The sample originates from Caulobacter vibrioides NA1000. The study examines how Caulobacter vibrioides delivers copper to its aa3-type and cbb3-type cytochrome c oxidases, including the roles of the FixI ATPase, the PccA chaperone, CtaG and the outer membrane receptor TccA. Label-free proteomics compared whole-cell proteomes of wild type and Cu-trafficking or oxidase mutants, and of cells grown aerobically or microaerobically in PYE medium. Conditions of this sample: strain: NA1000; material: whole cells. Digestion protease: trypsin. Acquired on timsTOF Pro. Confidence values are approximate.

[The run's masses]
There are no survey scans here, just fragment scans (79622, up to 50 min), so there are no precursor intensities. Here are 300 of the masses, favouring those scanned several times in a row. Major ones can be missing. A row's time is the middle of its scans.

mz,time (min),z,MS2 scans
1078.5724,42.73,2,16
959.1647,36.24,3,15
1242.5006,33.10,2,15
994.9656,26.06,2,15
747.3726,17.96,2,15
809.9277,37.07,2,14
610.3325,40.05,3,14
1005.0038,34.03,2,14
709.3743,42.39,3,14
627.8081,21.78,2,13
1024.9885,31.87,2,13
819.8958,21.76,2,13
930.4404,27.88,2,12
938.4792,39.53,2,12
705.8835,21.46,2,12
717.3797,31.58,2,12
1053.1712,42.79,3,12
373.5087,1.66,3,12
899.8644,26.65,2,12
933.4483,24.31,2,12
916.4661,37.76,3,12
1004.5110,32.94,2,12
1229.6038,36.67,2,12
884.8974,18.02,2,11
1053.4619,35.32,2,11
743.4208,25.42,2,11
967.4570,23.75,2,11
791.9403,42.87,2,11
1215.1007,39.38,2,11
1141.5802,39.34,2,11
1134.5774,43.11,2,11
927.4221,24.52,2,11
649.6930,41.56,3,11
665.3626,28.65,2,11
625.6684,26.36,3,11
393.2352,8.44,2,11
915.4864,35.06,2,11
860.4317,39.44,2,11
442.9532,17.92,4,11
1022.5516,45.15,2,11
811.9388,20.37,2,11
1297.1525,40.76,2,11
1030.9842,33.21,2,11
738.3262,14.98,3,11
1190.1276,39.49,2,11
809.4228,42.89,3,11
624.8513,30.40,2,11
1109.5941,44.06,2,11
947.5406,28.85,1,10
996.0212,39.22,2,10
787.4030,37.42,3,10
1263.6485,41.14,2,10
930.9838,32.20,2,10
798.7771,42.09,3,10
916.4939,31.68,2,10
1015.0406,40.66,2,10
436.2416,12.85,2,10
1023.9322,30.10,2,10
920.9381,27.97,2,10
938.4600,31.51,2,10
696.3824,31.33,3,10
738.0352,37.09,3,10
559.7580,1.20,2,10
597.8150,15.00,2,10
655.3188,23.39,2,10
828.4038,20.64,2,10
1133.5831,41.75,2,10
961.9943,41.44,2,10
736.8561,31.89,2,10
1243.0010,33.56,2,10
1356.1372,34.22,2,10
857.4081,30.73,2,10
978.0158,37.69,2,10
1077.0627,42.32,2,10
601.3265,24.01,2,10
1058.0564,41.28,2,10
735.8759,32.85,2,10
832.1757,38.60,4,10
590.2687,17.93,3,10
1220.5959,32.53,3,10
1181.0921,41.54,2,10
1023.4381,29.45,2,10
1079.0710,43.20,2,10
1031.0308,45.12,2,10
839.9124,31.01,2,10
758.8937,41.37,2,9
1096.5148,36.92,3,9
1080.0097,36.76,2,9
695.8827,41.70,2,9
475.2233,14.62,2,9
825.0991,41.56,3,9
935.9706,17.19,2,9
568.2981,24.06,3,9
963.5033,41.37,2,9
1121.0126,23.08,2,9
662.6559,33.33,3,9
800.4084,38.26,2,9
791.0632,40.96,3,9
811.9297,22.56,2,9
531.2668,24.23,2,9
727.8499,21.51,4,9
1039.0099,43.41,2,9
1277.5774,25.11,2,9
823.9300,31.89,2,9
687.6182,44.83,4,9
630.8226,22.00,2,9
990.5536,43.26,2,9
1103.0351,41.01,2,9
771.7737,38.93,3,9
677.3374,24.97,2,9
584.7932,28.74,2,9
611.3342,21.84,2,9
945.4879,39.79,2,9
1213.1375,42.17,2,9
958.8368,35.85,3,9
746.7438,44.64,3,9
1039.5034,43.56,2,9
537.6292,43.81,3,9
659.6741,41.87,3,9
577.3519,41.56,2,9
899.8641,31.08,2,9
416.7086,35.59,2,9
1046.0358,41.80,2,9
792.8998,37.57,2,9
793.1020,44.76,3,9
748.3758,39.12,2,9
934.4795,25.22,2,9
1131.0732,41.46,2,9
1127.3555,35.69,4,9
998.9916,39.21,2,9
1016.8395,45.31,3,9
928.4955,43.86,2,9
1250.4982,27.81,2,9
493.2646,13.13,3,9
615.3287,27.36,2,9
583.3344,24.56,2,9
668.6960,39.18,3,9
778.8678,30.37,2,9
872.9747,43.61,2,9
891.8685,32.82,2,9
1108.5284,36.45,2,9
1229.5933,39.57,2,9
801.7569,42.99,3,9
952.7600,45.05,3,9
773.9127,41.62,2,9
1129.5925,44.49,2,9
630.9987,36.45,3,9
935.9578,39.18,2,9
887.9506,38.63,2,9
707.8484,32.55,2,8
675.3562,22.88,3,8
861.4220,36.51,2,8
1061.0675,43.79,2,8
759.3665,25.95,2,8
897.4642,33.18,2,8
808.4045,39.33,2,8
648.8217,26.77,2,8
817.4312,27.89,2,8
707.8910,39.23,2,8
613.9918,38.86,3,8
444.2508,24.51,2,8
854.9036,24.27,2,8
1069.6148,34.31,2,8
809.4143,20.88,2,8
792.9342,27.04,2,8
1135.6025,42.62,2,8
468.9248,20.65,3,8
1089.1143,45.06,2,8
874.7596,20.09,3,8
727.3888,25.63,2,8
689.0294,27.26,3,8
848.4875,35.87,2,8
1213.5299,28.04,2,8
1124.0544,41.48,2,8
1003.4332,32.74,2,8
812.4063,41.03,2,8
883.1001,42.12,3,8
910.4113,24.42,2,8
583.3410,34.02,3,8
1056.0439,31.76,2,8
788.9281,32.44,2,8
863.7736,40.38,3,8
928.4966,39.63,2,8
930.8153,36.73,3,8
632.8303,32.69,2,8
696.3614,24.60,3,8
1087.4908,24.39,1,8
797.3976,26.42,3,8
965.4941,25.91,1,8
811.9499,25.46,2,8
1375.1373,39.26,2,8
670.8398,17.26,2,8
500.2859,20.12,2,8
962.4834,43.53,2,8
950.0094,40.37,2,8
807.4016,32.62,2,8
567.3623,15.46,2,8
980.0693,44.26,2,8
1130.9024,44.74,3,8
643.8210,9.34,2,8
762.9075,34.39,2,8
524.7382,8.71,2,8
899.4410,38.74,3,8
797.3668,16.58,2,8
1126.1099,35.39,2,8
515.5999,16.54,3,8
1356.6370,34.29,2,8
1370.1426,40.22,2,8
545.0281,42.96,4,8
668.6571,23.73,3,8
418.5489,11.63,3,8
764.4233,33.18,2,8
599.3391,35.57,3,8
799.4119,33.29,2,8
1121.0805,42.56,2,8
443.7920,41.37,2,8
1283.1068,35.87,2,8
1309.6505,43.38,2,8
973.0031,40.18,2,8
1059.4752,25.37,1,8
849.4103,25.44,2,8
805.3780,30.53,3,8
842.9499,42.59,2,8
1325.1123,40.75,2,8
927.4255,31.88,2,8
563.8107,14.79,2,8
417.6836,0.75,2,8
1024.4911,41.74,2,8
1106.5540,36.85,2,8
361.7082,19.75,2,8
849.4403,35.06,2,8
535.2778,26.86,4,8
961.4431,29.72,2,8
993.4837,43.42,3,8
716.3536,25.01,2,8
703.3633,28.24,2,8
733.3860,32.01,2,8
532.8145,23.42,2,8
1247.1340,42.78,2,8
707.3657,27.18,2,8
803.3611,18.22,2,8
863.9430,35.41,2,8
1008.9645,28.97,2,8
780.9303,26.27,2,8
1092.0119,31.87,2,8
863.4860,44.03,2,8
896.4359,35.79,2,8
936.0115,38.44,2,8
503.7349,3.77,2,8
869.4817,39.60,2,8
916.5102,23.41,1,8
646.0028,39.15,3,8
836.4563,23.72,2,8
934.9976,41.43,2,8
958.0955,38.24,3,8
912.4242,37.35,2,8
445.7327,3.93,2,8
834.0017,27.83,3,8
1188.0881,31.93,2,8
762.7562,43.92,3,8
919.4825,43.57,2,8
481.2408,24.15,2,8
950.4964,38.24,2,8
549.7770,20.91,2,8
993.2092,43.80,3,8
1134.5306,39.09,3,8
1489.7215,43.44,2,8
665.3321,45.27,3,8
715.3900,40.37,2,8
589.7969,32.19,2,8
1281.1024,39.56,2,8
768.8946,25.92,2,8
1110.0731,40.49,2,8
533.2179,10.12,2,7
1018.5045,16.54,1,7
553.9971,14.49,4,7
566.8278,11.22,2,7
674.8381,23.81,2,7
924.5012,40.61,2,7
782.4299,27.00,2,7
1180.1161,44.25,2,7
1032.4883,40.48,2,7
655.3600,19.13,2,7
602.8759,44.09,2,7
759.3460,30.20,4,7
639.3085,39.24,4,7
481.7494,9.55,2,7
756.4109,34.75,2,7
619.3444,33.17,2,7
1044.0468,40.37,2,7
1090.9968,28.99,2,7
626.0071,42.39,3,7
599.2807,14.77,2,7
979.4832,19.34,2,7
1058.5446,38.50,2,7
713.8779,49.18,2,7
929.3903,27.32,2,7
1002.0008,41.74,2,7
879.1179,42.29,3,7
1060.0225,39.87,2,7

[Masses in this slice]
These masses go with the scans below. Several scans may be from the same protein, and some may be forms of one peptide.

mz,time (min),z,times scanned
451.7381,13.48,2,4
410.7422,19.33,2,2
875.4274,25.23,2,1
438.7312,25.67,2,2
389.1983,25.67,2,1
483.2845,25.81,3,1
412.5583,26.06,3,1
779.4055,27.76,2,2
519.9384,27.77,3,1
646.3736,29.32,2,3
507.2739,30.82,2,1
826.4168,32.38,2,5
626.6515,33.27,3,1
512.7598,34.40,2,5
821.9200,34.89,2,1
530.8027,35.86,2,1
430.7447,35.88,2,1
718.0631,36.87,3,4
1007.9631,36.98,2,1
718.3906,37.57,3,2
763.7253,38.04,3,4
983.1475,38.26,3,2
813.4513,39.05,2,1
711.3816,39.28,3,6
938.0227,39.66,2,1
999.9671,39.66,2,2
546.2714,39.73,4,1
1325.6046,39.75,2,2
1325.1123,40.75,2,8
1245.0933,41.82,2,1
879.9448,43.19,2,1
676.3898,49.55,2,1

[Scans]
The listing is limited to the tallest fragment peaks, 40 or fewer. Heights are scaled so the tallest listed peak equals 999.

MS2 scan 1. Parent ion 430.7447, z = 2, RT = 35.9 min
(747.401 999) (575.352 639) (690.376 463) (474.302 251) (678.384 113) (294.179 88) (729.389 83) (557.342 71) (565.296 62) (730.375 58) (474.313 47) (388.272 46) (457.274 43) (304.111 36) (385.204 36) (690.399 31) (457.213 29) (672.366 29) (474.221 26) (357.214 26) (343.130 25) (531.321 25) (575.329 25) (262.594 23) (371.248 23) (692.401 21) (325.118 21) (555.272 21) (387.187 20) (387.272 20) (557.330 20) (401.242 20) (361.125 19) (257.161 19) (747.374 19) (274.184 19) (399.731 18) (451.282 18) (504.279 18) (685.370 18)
Likeliest peptide: LGDTSLVR (very strong, 99%)
From: TonB-dependent receptor (CCNA_02910, A0A0H3CBS1)
Marked peaks: 257.161 y2-17, 274.184 y2, 387.187 b4, 387.272 y3, 401.242 internal TSLV, 457.274 y4-17, 474.221 b5, 474.302 y4, 557.342 y5-18, 575.352 y5, 672.366 y6-18, 690.376 y6, 729.389 y7-18, 730.375 y7-17, 747.401 y7

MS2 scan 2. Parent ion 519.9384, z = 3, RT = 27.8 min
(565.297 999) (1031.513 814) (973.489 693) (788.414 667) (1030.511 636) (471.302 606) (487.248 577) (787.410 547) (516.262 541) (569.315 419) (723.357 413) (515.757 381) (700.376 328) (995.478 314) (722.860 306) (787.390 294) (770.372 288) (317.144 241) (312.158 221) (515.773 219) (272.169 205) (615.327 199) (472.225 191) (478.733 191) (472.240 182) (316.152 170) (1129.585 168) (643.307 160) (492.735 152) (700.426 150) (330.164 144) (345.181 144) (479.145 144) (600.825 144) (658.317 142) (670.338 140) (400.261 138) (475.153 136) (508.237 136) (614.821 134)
Likeliest peptide: ISEVVGWSNDAKPR (very strong, 99%)
From: L-sorbosone dehydrogenase (CCNA_00817, A0A0H3C4N5)
Marked peaks: 272.169 y2, 312.158 b3-18, 316.152 internal SEV, 330.164 b3, 400.261 y3, 471.302 y4, 478.733 y8-17^2, 487.248 y8^2, 515.757 y9^2, 565.297 y10^2, 569.315 y5-17, 614.821 y11^2, 615.327 y11^2 isotope, 670.338 y12-18^2, 700.376 y6, 722.860 y13^2, 723.357 y13^2 isotope, 770.372 y7-17, 787.410 y7, 973.489 y8, 1030.511 y9, 1031.513 y9 isotope, 1129.585 y10

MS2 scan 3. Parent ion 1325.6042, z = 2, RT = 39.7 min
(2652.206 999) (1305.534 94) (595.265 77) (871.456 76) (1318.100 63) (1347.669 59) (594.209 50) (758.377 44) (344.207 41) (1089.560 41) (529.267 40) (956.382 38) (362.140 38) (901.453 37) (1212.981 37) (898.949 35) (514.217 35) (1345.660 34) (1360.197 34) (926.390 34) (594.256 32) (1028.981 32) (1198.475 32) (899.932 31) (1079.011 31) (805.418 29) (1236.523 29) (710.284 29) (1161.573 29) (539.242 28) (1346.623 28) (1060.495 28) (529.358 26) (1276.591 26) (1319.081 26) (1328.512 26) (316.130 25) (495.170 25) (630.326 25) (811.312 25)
Likeliest peptide: YDDTVDTYNFAPVN[Deamidated]YIQTPQER (moderate, 80%); else other (very weak, 20%)
From: TonB-dependent receptor (CCNA_02910, A0A0H3CBS1), if the peptide is right
Marked peaks: 495.170 b4, 529.267 y4, 630.326 y5, 758.377 y6, 871.456 y7, 1028.981 y17^2, 1305.534 b11, 1345.660 y11

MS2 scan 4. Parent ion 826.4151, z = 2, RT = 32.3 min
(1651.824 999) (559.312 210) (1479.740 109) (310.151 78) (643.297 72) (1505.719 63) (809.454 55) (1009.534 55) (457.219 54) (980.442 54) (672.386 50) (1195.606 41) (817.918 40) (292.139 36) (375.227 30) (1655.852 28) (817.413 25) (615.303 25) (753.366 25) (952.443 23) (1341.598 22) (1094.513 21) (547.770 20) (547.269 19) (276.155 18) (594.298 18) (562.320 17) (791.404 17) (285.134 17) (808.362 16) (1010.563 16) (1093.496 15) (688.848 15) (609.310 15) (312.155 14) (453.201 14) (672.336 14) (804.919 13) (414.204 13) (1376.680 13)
Likeliest peptide: ATHFWAEHLPSVEK (very strong, 99%)
From: Alpha/beta hydrolase family protein (CCNA_01943, A0A0H3C8L2)
Marked peaks: 276.155 y2, 285.134 internal HF, 292.139 b3-18, 310.151 b3, 375.227 y3, 457.219 b4, 547.269 b9^2, 547.770 b9^2 isotope, 559.312 y5, 615.303 a5, 643.297 b5, 672.386 y6, 688.848 b12^2, 753.366 b13^2, 809.454 y7, 817.413 p-18^2, 817.918 p-18^2 isotope, 952.443 a8, 980.442 b8, 1009.534 y9, 1195.606 y10, 1376.680 b12, 1479.740 y12, 1505.719 b13, 1651.824 p

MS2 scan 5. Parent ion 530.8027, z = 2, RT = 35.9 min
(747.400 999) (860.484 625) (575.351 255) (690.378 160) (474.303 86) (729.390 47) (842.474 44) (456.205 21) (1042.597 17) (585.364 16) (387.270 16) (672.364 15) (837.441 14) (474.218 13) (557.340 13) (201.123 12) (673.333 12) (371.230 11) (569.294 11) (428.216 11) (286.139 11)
Against scan 1, this peptide measures about 200.12 Da heavier. The peaks in common include that scan's y3, y4, y5, y6 and y7.
Likeliest peptide: SLLGDTSLVR (very strong, 99%)
From: TonB-dependent receptor (CCNA_02910, A0A0H3CBS1)
Marked peaks: 201.123 b2, 286.139 internal LGD, 371.230 b4, 387.270 y3, 474.303 y4, 557.340 y5-18, 569.294 b6-18, 575.351 y5, 672.364 y6-18, 690.378 y6, 729.390 y7-18, 747.400 y7, 842.474 y8-18, 860.484 y8

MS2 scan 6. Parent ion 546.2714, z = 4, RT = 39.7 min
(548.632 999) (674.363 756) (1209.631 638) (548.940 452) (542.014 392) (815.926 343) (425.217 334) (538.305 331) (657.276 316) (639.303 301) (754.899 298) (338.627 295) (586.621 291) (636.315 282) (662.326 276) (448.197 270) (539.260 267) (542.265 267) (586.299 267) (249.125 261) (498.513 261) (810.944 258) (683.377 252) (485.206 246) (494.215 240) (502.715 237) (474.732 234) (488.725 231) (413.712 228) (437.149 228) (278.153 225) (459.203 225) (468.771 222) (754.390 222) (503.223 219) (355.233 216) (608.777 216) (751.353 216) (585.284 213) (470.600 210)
Likeliest peptide: AGGHM[Oxidation]NHPVSVQLYHLFMK (strong, 90%)
From: Alpha/beta hydrolase family protein (CCNA_01943, A0A0H3C8L2)
Marked peaks: 278.153 y2, 425.217 y3, 459.203 b9^2, 494.215 b10-17^2, 502.715 b10^2, 538.305 y4, 542.014 p-17^4, 542.265 p-17^4 isotope, 586.621 b16^3, 674.363 y11-17^2

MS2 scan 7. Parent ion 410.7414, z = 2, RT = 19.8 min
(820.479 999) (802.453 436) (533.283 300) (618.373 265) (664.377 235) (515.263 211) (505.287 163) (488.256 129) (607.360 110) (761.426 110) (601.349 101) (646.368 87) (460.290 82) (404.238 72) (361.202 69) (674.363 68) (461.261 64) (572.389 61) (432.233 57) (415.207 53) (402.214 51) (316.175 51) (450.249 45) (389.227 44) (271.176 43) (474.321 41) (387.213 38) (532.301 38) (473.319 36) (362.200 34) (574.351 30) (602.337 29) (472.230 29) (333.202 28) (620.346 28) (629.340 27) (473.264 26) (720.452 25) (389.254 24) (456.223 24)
Likeliest peptide: RGFATLR (very strong, 99%)
From: Alpha/beta hydrolase family protein (CCNA_01943, A0A0H3C8L2)
Marked peaks: 271.176 y2-17, 333.202 a3, 361.202 b3, 389.254 y3, 415.207 b4-17, 432.233 b4, 460.290 y4, 505.287 a5, 515.263 b5-18, 533.283 b5, 607.360 y5, 618.373 a6, 629.340 b6-17, 646.368 b6, 664.377 y6, 820.479 p

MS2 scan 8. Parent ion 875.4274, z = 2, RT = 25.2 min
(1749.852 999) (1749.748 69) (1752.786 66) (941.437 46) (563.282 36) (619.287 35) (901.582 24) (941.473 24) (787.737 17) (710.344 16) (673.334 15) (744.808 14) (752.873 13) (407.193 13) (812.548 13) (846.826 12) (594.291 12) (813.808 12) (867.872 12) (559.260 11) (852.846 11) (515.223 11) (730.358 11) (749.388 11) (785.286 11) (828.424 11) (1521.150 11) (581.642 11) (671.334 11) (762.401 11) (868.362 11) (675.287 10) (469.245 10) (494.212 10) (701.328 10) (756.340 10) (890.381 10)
Likeliest peptide: YKDGVFVGQHGSWNR (strong, 90%)
From: L-sorbosone dehydrogenase (CCNA_00817, A0A0H3C4N5)
Marked peaks: 407.193 b3, 563.282 b5, 594.291 y10^2, 619.287 y5, 710.344 b6, 756.340 y6, 941.437 y8, 1749.852 p

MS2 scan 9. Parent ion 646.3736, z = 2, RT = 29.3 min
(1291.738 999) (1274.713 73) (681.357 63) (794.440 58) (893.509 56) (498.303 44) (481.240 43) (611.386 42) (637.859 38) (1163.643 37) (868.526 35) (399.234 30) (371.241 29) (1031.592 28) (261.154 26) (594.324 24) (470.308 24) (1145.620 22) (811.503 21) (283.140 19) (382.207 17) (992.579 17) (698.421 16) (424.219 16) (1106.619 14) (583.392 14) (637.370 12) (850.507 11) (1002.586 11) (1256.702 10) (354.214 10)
Likeliest peptide: KGNVVLSLGYNK (very strong, 99%)
From: TonB-dependent receptor (CCNA_02910, A0A0H3CBS1)
Marked peaks: 261.154 y2, 283.140 b3-17, 371.241 a4, 382.207 b4-17, 399.234 b4, 424.219 y3, 470.308 a5, 481.240 y4, 498.303 b5, 583.392 a6, 594.324 y5, 611.386 b6, 637.370 p-18^2, 637.859 p-17^2, 681.357 y6, 698.421 b7, 794.440 y7, 811.503 b8, 850.507 b9-18, 868.526 b9, 893.509 y8, 992.579 y9, 1031.592 b10, 1106.619 y10, 1145.620 b11, 1163.643 y11, 1291.738 p

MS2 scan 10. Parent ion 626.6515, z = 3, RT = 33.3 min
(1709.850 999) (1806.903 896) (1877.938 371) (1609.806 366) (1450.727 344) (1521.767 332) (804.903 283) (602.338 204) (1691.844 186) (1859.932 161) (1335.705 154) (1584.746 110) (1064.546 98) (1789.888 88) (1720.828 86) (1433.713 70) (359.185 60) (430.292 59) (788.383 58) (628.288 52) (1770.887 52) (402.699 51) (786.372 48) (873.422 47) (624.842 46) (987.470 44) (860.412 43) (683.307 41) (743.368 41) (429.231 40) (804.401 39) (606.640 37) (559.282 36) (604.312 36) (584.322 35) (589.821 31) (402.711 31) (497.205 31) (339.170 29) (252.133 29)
Likeliest peptide: APTSADSALFLSN[Deamidated]GDVRR (very strong, 99%)
From: TonB-dependent receptor (CCNA_02910, A0A0H3CBS1)
Marked peaks: 252.133 b3-18, 339.170 b4-18, 359.185 y6^2, 402.699 y7^2, 430.292 y3, 584.322 y5-18, 602.338 y5, 624.842 y11^2, 683.307 b8-18, 786.372 y7-18, 804.401 y7, 804.903 y15^2, 1064.546 y9, 1335.705 y12, 1433.713 y13-17, 1450.727 y13, 1521.767 y14, 1691.844 y16-18, 1709.850 y16, 1789.888 y17-17, 1806.903 y17, 1877.938 p

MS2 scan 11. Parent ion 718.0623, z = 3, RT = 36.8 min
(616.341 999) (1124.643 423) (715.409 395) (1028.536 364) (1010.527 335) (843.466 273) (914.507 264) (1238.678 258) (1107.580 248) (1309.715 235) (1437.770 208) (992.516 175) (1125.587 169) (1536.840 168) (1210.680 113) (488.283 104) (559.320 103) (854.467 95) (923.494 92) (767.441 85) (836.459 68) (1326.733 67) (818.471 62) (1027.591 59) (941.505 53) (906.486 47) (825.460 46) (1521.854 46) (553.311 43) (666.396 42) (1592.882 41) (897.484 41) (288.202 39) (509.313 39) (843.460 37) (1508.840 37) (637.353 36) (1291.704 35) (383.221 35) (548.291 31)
Likeliest peptide: IARPDLTSSSPIAQVGAAELR (very strong, 99%)
From: TonB-dependent receptor (CCNA_02910, A0A0H3CBS1)
Marked peaks: 288.202 y2, 488.283 y4, 509.313 internal PIAQV, 553.311 b5, 559.320 y5, 616.341 y6, 666.396 b6, 715.409 y7, 767.441 b7, 825.460 y8-18, 836.459 b8-18, 843.466 y8, 854.467 b8, 897.484 y9-17, 906.486 y18^2, 914.507 y9, 923.494 b9-18, 941.505 b9, 1010.527 b10-18, 1027.591 y10, 1028.536 b10, 1107.580 b11-18, 1124.643 y11, 1125.587 b11, 1210.680 a12, 1238.678 b12, 1291.704 b13-18, 1309.715 b13, 1437.770 b14, 1508.840 a15, 1536.840 b15

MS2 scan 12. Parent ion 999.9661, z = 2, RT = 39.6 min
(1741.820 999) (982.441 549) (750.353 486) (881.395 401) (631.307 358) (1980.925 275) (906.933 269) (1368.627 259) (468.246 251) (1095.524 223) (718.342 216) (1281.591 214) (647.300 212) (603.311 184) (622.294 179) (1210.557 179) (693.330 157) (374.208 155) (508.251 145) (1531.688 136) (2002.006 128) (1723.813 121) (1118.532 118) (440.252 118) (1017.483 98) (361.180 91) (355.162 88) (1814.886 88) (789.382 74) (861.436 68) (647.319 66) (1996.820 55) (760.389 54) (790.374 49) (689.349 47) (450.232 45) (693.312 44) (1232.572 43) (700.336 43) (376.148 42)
Likeliest peptide: GEAPIYSADLTMGANFADR (very strong, 99%)
From: TonB-dependent receptor (CCNA_02910, A0A0H3CBS1)
Marked peaks: 355.162 b4, 361.180 y3, 374.208 internal PIY, 440.252 a5, 450.232 b5-18, 468.246 b5, 508.251 y4, 603.311 a6, 622.294 y5, 631.307 b6, 647.300 internal PIYSAD, 693.330 y6, 700.336 b7-18, 718.342 b7, 750.353 y7, 789.382 b8, 881.395 y8, 906.933 y17^2, 982.441 y9, 1017.483 b10, 1095.524 y10, 1118.532 b11, 1210.557 y11, 1281.591 y12, 1368.627 y13, 1531.688 y14, 1723.813 y16-18, 1741.820 y16

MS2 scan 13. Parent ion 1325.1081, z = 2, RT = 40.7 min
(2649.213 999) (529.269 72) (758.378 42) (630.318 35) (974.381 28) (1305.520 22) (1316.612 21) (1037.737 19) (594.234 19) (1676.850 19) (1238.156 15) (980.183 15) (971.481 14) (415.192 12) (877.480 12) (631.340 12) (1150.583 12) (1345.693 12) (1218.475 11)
Likeliest peptide: YDDTVDTYNFAPVNYIQTPQER (strong, 90%)
From: TonB-dependent receptor (CCNA_02910, A0A0H3CBS1)
Marked peaks: 415.192 y3-17, 529.269 y4, 594.234 b5, 630.318 y5, 758.378 y6, 1305.520 b11, 1316.612 p-17^2, 1676.850 y14, 2649.213 p

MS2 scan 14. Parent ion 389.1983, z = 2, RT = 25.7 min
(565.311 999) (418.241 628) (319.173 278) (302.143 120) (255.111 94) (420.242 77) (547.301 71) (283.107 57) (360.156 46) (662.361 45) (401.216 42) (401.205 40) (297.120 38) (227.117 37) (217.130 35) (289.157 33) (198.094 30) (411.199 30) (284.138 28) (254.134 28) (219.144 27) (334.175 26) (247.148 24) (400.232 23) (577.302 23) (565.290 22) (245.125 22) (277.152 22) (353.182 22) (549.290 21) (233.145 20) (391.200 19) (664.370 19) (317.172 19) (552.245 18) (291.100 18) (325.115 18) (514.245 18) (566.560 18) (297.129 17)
Likeliest peptide: DPFVSGR (strong, 95%)
From: TonB-dependent receptor (CCNA_02910, A0A0H3CBS1)
Marked peaks: 302.143 y3-17, 319.173 y3, 334.175 internal FVS, 360.156 b3, 391.200 internal FVSG, 400.232 y4-18, 401.216 y4-17, 418.241 y4, 547.301 y5-18, 565.311 y5, 662.361 y6

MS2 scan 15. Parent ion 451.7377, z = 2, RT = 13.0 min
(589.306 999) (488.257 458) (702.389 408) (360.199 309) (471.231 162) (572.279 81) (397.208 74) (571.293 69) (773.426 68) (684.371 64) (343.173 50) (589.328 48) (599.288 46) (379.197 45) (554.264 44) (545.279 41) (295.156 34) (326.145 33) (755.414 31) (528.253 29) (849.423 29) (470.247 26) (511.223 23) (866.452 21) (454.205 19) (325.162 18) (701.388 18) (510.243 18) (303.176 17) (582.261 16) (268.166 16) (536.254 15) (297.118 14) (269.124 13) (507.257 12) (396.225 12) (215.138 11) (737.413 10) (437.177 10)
Likeliest peptide: EALTQGQR (very strong, 99%)
From: TonB-dependent receptor (CCNA_02910, A0A0H3CBS1)
Marked peaks: 215.138 internal LT, 295.156 y5^2, 303.176 y2, 343.173 y3-17, 360.199 y3, 397.208 b4-18, 470.247 y4-18, 471.231 y4-17, 488.257 y4, 571.293 y5-18, 572.279 y5-17, 589.306 y5, 702.389 y6, 755.414 y7-18, 773.426 y7

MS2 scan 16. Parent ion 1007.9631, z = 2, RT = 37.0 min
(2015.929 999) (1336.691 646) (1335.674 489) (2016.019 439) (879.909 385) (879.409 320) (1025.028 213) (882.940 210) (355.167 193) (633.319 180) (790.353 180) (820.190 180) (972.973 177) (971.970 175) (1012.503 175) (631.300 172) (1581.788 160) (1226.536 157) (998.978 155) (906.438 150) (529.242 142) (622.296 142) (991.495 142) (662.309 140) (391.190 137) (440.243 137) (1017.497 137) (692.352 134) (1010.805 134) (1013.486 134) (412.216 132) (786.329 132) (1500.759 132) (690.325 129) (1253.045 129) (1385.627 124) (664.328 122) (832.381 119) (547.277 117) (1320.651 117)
Against scan 12, this peptide measures about 15.99 Da heavier. The peaks in common include that scan's b4, b6, b10 and y5. Shifted by that mass: that scan's y11 to 1226.536.
Likeliest peptide: GEAPIYSADLTM[Oxidation]GANFADR (strong, 90%)
From: TonB-dependent receptor (CCNA_02910, A0A0H3CBS1)
Marked peaks: 355.167 b4, 622.296 y5, 631.300 b6, 879.409 y16^2, 879.909 y16^2 isotope, 1017.497 b10, 1226.536 y11

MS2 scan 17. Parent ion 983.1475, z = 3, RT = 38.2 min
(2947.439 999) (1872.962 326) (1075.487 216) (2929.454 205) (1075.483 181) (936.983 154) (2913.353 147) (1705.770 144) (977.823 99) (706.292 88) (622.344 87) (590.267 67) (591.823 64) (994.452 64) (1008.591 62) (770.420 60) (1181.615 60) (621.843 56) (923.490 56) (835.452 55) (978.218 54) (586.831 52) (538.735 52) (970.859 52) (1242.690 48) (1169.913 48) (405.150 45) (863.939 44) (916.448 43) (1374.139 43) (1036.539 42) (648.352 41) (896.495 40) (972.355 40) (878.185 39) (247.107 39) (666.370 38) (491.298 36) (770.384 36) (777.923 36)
Likeliest peptide: AIRAPSIGELYAPQSNGFPTATDPC[Carbamidomethyl]SAR (weak, 60%); else other (weak, 40%)
From: TonB-dependent receptor (CCNA_02910, A0A0H3CBS1), if the peptide is right
Marked peaks: 590.267 y5, 621.843 b12^2, 777.923 b15^2, 936.983 b18^2, 1008.591 b10, 1075.483 y10, 1242.690 b12, 1705.770 y16, 1872.962 b18, 2947.439 p

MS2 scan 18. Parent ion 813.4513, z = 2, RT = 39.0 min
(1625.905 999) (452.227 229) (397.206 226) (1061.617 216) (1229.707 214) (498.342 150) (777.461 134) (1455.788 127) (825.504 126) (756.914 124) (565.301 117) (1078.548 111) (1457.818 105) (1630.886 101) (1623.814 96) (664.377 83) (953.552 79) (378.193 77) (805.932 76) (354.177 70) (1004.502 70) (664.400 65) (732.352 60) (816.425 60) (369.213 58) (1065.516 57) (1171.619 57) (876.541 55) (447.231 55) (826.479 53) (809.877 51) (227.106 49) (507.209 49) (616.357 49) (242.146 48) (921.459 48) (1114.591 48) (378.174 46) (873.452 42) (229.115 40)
Likeliest peptide: LGPEPAGQVLVIGYGR (very strong, 99%)
From: Glutathione-regulated potassium-efflux system protein kefC (CCNA_03611, A0A0H3CDT7)
Marked peaks: 354.177 internal PAGQ, 369.213 a4, 378.174 y3-17, 397.206 b4, 452.227 y4, 565.301 b6, 664.377 y6, 756.914 y15^2, 777.461 y7, 876.541 y8, 1061.617 b11, 1229.707 y12, 1455.788 y14, 1625.905 p

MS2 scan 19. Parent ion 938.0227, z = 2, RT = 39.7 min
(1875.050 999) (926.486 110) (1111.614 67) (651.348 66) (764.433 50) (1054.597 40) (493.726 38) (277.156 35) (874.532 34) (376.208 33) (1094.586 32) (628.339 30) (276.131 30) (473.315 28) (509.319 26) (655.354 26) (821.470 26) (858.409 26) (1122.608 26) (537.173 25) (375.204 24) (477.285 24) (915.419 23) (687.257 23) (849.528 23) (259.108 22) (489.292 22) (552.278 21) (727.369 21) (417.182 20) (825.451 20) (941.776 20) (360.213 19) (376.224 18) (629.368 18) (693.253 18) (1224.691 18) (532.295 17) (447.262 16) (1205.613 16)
Likeliest peptide: FQVLYLGKPVESLEPR (strong, 90%)
From: Glutathione S-transferase (CCNA_01182, A0A0H3C5T7)
Marked peaks: 259.108 b2-17, 276.131 b2, 375.204 b3, 376.224 internal VLY, 447.262 internal LYLG, 651.348 b5, 764.433 b6, 821.470 b7, 926.486 y8, 1054.597 y9, 1094.586 y10-17, 1111.614 y10, 1224.691 y11

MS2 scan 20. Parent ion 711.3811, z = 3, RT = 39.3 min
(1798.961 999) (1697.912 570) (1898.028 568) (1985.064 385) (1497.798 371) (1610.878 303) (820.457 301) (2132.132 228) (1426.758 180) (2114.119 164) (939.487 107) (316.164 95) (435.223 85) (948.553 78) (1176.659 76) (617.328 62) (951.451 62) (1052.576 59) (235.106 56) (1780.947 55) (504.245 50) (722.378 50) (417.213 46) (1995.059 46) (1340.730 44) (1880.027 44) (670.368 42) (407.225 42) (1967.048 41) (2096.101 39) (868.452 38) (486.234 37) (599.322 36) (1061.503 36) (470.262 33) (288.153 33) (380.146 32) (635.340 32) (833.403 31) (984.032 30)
Likeliest peptide: FSVTSLASYEVKPGLTAYAK (very strong, 99%)
From: TonB-dependent receptor (CCNA_02910, A0A0H3CBS1)
Marked peaks: 235.106 b2, 288.153 internal SVT, 316.164 b3-18, 380.146 internal SYE, 417.213 b4-18, 435.223 b4, 504.245 b5-18, 617.328 b6-18, 635.340 b6, 670.368 y12^2, 820.457 y8, 948.553 y9, 984.032 y19-18^2, 1176.659 y11, 1426.758 y13, 1497.798 y14, 1610.878 y15, 1697.912 y16, 1780.947 y17-18, 1798.961 y17, 1880.027 y18-18, 1898.028 y18, 1967.048 y19-18, 1985.064 y19, 2132.132 p

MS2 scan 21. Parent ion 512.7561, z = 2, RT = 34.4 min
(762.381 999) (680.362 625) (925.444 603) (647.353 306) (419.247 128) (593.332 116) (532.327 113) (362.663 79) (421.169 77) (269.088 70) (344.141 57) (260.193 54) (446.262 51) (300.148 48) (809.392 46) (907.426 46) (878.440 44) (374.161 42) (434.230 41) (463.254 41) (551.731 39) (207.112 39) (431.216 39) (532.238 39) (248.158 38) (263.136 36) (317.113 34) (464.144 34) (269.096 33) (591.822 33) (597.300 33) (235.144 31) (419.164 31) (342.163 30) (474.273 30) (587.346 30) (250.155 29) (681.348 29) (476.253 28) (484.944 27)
Likeliest peptide: VYDDLMLR (strong, 90%)
From: TonB-dependent receptor (CCNA_02910, A0A0H3CBS1)
Marked peaks: 235.144 a2, 263.136 b2, 419.247 y3, 532.327 y4, 647.353 y5, 762.381 y6, 907.426 y7-18, 925.444 y7

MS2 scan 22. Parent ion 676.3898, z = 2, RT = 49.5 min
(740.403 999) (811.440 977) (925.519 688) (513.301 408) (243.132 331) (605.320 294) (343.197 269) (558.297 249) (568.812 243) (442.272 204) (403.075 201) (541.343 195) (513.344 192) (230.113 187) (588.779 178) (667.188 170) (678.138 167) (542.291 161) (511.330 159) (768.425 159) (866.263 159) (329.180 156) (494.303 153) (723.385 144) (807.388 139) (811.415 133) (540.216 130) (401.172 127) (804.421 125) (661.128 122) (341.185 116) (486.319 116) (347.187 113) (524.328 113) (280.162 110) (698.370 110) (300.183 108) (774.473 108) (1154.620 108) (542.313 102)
Likeliest peptide: VVTQLAPTPVGNR (strong, 90%)
From: TonB-dependent receptor (CCNA_02910, A0A0H3CBS1)
Marked peaks: 329.180 internal VTQ, 343.197 internal TQL, 541.343 b5, 542.313 y5, 568.812 y11-17^2, 723.385 y7-17, 740.403 y7, 811.440 y8

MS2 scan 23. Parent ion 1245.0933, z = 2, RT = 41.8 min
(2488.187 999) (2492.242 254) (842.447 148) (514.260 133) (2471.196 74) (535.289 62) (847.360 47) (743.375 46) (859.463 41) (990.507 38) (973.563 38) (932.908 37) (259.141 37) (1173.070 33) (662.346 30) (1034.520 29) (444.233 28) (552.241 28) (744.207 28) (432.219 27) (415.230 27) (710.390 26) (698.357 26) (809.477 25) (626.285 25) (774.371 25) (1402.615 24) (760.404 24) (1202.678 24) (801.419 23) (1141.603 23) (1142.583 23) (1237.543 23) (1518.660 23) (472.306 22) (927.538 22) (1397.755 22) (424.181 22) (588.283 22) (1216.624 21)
Likeliest peptide: unknown

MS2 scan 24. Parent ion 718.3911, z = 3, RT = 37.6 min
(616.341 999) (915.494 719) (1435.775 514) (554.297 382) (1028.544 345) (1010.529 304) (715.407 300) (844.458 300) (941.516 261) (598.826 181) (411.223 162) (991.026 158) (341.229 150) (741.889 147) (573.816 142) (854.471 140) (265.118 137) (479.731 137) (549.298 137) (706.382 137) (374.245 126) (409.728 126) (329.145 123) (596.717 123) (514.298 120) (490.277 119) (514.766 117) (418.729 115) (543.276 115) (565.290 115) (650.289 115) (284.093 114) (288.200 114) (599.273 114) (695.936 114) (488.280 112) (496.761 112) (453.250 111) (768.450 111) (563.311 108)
Relative to scan 11, this peptide measures about 0.99 Da heavier. Recurring here: scan 11's b8, b9, b10, y2, y4, y6 and y7. Moved by the same mass: scan 11's y8 to 844.458, y9 to 915.494.
Likeliest peptide: IARPDLTSSSPIAQ[Deamidated]VGAAELR (very strong, 99%)
From: TonB-dependent receptor (CCNA_02910, A0A0H3CBS1)
Marked peaks: 288.200 y2, 329.145 internal GAAE, 341.229 b3, 411.223 internal PIAQ[Deamidated], 418.729 b8-18^2, 488.280 y4, 514.766 b10^2, 554.297 b11-18^2, 563.311 y11^2, 616.341 y6, 715.407 y7, 844.458 y8, 854.471 b8, 915.494 y9, 941.516 b9, 1010.529 b10-18, 1028.544 b10

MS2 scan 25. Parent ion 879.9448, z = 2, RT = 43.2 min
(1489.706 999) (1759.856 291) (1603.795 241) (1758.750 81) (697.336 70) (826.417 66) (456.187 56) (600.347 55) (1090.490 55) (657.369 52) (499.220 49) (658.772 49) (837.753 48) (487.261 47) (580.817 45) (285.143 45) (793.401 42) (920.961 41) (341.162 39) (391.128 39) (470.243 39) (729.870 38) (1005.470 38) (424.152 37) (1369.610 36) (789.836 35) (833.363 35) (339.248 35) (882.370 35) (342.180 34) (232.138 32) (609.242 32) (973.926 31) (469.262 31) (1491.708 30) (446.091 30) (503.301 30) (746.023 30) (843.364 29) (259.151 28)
Likeliest peptide: GVIPWGDTFEGISPAGR (strong, 90%)
From: Uncharacterized protein (CCNA_02272, A0A0H3CA95)
Marked peaks: 232.138 y2, 341.162 internal PWG, 456.187 internal PWGD, 470.243 y5-17, 487.261 y5, 600.347 y6, 657.369 y7, 826.417 b8, 1489.706 y14

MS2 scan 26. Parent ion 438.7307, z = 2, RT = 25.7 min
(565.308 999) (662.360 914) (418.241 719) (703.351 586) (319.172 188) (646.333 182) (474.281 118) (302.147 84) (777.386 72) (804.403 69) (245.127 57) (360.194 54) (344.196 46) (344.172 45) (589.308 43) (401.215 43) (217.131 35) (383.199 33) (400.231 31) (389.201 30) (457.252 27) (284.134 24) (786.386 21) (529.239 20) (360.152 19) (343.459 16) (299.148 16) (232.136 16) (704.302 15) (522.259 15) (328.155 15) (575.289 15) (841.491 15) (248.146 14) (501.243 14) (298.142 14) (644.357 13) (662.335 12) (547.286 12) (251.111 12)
Against scan 14, the neutral mass is about 99.06 Da heavier. Shared peaks include scan 14's y3, y4, y5 and y6.
Likeliest peptide: VDPFVSGR (very strong, 99%)
From: TonB-dependent receptor (CCNA_02910, A0A0H3CBS1)
Marked peaks: 232.136 y2, 245.127 internal PF, 302.147 y3-17, 319.172 y3, 344.196 internal PFV, 360.152 internal DPF, 389.201 y7^2, 400.231 y4-18, 401.215 y4-17, 418.241 y4, 565.308 y5, 644.357 y6-18, 662.360 y6, 777.386 y7
Further peaks fit a co-eluting peptide: ATGGDLWR (2+), giving 474.281 y3, 589.308 y4, 646.333 y5, 703.351 y6, 804.403 y7

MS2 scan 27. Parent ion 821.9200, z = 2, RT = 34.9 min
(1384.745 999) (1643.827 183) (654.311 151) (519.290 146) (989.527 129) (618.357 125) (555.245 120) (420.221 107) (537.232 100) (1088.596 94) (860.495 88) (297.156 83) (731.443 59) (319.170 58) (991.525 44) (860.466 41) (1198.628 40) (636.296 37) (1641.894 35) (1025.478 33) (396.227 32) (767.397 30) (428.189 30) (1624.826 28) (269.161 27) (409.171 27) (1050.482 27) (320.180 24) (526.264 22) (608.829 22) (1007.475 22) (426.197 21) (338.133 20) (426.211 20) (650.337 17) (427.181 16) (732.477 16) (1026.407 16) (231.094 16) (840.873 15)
Likeliest peptide: EEPAQVEEIVVTGSR (very strong, 99%)
From: TonB-dependent receptor (CCNA_02910, A0A0H3CBS1)
Marked peaks: 231.094 a2, 297.156 internal PAQ, 319.170 y3, 338.133 b3-18, 396.227 internal PAQV, 409.171 b4-18, 420.221 y4, 426.197 internal EPAQ, 427.181 b4, 519.290 y5, 537.232 b5-18, 555.245 b5, 608.829 y11^2, 618.357 y6, 636.296 b6-18, 654.311 b6, 731.443 y7, 860.495 y8, 989.527 y9, 1007.475 b9-18, 1025.478 b9, 1088.596 y10, 1384.745 y13

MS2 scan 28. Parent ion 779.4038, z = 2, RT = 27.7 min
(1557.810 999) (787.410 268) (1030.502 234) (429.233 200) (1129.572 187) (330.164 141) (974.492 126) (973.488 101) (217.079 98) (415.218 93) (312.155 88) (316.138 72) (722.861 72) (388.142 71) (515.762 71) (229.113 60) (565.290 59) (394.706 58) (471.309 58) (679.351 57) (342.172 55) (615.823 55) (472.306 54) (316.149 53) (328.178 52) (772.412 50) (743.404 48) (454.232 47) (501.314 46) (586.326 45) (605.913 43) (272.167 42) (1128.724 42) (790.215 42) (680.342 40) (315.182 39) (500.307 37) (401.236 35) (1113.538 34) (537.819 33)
Same neutral mass as scan 2, in a different charge state and at about the same time. The peaks in common include scan 2's y4, y7, y8, y9, y9^2, y10, y10^2 and y13^2.
Likeliest peptide: ISEVVGWSNDAKPR (very strong, 99%)
From: L-sorbosone dehydrogenase (CCNA_00817, A0A0H3C4N5)
Marked peaks: 272.167 y2, 312.155 b3-18, 316.149 internal SEV, 330.164 b3, 388.142 internal SNDA, 401.236 a4, 415.218 internal SEVV, 429.233 b4, 471.309 y4, 515.762 y9^2, 565.290 y10^2, 586.326 y5, 679.351 y12^2, 722.861 y13^2, 787.410 y7, 973.488 y8, 1030.502 y9, 1129.572 y10

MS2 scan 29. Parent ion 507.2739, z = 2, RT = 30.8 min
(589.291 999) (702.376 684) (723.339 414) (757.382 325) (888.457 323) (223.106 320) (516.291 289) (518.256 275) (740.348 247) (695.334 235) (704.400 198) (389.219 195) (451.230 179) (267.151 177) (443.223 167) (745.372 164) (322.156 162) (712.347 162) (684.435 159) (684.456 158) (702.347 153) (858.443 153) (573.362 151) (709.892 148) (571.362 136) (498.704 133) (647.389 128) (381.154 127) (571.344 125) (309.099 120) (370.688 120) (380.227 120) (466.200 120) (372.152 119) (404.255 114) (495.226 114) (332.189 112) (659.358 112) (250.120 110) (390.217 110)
Likeliest peptide: no reliable match

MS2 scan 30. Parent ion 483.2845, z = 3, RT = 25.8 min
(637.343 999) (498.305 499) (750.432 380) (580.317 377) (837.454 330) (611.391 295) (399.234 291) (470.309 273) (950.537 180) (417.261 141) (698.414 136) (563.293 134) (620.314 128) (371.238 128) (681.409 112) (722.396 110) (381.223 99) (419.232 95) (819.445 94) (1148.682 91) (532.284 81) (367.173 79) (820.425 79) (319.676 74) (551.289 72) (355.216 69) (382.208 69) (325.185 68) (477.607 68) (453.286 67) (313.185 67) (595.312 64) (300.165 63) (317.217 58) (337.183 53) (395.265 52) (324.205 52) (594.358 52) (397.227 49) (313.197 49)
Compared with scan 9, this peptide measures about 156.10 Da heavier. The peaks in common include that scan's b4, b5, b6 and b7. Moved by the same mass: scan 9's y2 to 417.261 (y3 here), y3 to 580.317 (y4 here), y4 to 637.343 (y5 here), y5 to 750.432 (y6 here), y6 to 837.454 (y7 here).
Likeliest peptide: KGNVVLSLGYNKR (very strong, 99%)
From: TonB-dependent receptor (CCNA_02910, A0A0H3CBS1)
Marked peaks: 300.165 b3, 313.185 internal NVV, 371.238 a4, 381.223 b4-18, 382.208 b4-17, 399.234 b4, 417.261 y3, 419.232 y7^2, 470.309 a5, 477.607 p-17^3, 498.305 b5, 563.293 y4-17, 580.317 y4, 594.358 b6-17, 611.391 b6, 620.314 y5-17, 637.343 y5, 698.414 b7, 750.432 y6, 819.445 y7-18, 820.425 y7-17, 837.454 y7, 950.537 y8, 1148.682 y10

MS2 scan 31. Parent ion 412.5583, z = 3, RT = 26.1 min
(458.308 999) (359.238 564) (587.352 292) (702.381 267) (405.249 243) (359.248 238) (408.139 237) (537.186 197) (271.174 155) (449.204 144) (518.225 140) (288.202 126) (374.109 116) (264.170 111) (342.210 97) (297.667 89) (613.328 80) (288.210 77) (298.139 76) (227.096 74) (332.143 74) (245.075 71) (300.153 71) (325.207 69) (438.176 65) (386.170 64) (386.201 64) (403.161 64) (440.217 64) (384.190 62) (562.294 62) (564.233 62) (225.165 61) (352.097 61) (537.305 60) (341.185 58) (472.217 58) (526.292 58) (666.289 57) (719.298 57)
Likeliest peptide: HDLPWIAVER (weak, 60%); else other (weak, 40%)
From: Glutathione-regulated potassium-efflux system protein kefC (CCNA_03611, A0A0H3CDT7), if the peptide is right
Marked peaks: 386.201 y3-17, 587.352 y5

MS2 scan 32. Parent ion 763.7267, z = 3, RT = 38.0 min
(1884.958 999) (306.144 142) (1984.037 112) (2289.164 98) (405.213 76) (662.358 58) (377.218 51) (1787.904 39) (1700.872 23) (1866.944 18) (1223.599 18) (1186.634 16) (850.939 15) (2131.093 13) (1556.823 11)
Likeliest peptide: TGFVPSGSGAIEPGRVDPFVSGR (strong, 90%)
From: TonB-dependent receptor (CCNA_02910, A0A0H3CBS1)
Marked peaks: 306.144 b3, 377.218 a4, 405.213 b4, 662.358 y6, 850.939 y17^2, 1186.634 y11, 1556.823 y15, 1700.872 y17, 1787.904 y18, 1866.944 y19-18, 1884.958 y19, 1984.037 y20, 2131.093 y21, 2289.164 p

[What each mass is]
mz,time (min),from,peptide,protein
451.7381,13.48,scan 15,EALTQGQR,TonB-dependent receptor (A0A0H3CBS1)
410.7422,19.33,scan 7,RGFATLR,Alpha/beta hydrolase family protein (A0A0H3C8L2)
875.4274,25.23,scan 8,YKDGVFVGQHGSWNR,L-sorbosone dehydrogenase (A0A0H3C4N5)
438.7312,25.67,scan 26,VDPFVSGR,TonB-dependent receptor (A0A0H3CBS1)
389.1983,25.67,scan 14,DPFVSGR,TonB-dependent receptor (A0A0H3CBS1)
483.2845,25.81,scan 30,KGNVVLSLGYNKR,TonB-dependent receptor (A0A0H3CBS1)
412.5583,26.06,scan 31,HDLPWIAVER (uncertain),"Glutathione-regulated potassium-efflux system protein kefC (A0A0H3CDT7), if the peptide is right"
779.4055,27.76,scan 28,ISEVVGWSNDAKPR,L-sorbosone dehydrogenase (A0A0H3C4N5)
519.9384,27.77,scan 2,ISEVVGWSNDAKPR,L-sorbosone dehydrogenase (A0A0H3C4N5)
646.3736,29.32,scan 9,KGNVVLSLGYNK,TonB-dependent receptor (A0A0H3CBS1)
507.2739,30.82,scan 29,not assigned,-
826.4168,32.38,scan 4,ATHFWAEHLPSVEK,Alpha/beta hydrolase family protein (A0A0H3C8L2)
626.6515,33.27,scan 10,APTSADSALFLSN[Deamidated]GDVRR,TonB-dependent receptor (A0A0H3CBS1)
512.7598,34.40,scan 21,VYDDLMLR,TonB-dependent receptor (A0A0H3CBS1)
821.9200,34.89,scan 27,EEPAQVEEIVVTGSR,TonB-dependent receptor (A0A0H3CBS1)
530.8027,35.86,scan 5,SLLGDTSLVR,TonB-dependent receptor (A0A0H3CBS1)
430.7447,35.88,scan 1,LGDTSLVR,TonB-dependent receptor (A0A0H3CBS1)
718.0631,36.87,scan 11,IARPDLTSSSPIAQVGAAELR,TonB-dependent receptor (A0A0H3CBS1)
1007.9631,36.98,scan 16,GEAPIYSADLTM[Oxidation]GANFADR,TonB-dependent receptor (A0A0H3CBS1)
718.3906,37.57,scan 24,IARPDLTSSSPIAQ[Deamidated]VGAAELR,TonB-dependent receptor (A0A0H3CBS1)
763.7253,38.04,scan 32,TGFVPSGSGAIEPGRVDPFVSGR,TonB-dependent receptor (A0A0H3CBS1)
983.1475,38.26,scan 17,AIRAPSIGELYAPQSNGFPTATDPC[Carbamidomethyl]SAR (uncertain),"TonB-dependent receptor (A0A0H3CBS1), if the peptide is right"
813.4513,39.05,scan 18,LGPEPAGQVLVIGYGR,Glutathione-regulated potassium-efflux system protein kefC (A0A0H3CDT7)
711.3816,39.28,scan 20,FSVTSLASYEVKPGLTAYAK,TonB-dependent receptor (A0A0H3CBS1)
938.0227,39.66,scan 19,FQVLYLGKPVESLEPR,Glutathione S-transferase (A0A0H3C5T7)
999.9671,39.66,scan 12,GEAPIYSADLTMGANFADR,TonB-dependent receptor (A0A0H3CBS1)
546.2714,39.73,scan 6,AGGHM[Oxidation]NHPVSVQLYHLFMK,Alpha/beta hydrolase family protein (A0A0H3C8L2)
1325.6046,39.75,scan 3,YDDTVDTYNFAPVN[Deamidated]YIQTPQER (uncertain),"TonB-dependent receptor (A0A0H3CBS1), if the peptide is right"
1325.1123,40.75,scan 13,YDDTVDTYNFAPVNYIQTPQER,TonB-dependent receptor (A0A0H3CBS1)
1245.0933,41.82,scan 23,not assigned,-
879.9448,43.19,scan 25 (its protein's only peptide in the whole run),GVIPWGDTFEGISPAGR,Uncharacterized protein (A0A0H3CA95) (rests on one peptide)
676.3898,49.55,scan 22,VVTQLAPTPVGNR,TonB-dependent receptor (A0A0H3CBS1)

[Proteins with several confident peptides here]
- Scans 1, 5, 9, 10, 11, 12, 13, 14, 15, 16, 20, 21, 22, 24, 26, 27, 30 and 32: 16 peptides of TonB-dependent receptor (CCNA_02910, A0A0H3CBS1). These scans cover residues 33-68, 187-226, 241-263, 273-332, 340-352, 462-471 and 636-643 of its 979 residues. Scans 3 and 17 may belong here too.
- Scans 2, 8 and 28: 2 peptides of L-sorbosone dehydrogenase (CCNA_00817, A0A0H3C4N5). These scans cover residues 53-66 and 360-374 of its 442 residues.
- Scans 4, 6 and 7: 3 peptides of Alpha/beta hydrolase family protein (CCNA_01943, A0A0H3C8L2). These scans cover residues 37-62 and 188-201 of its 216 residues.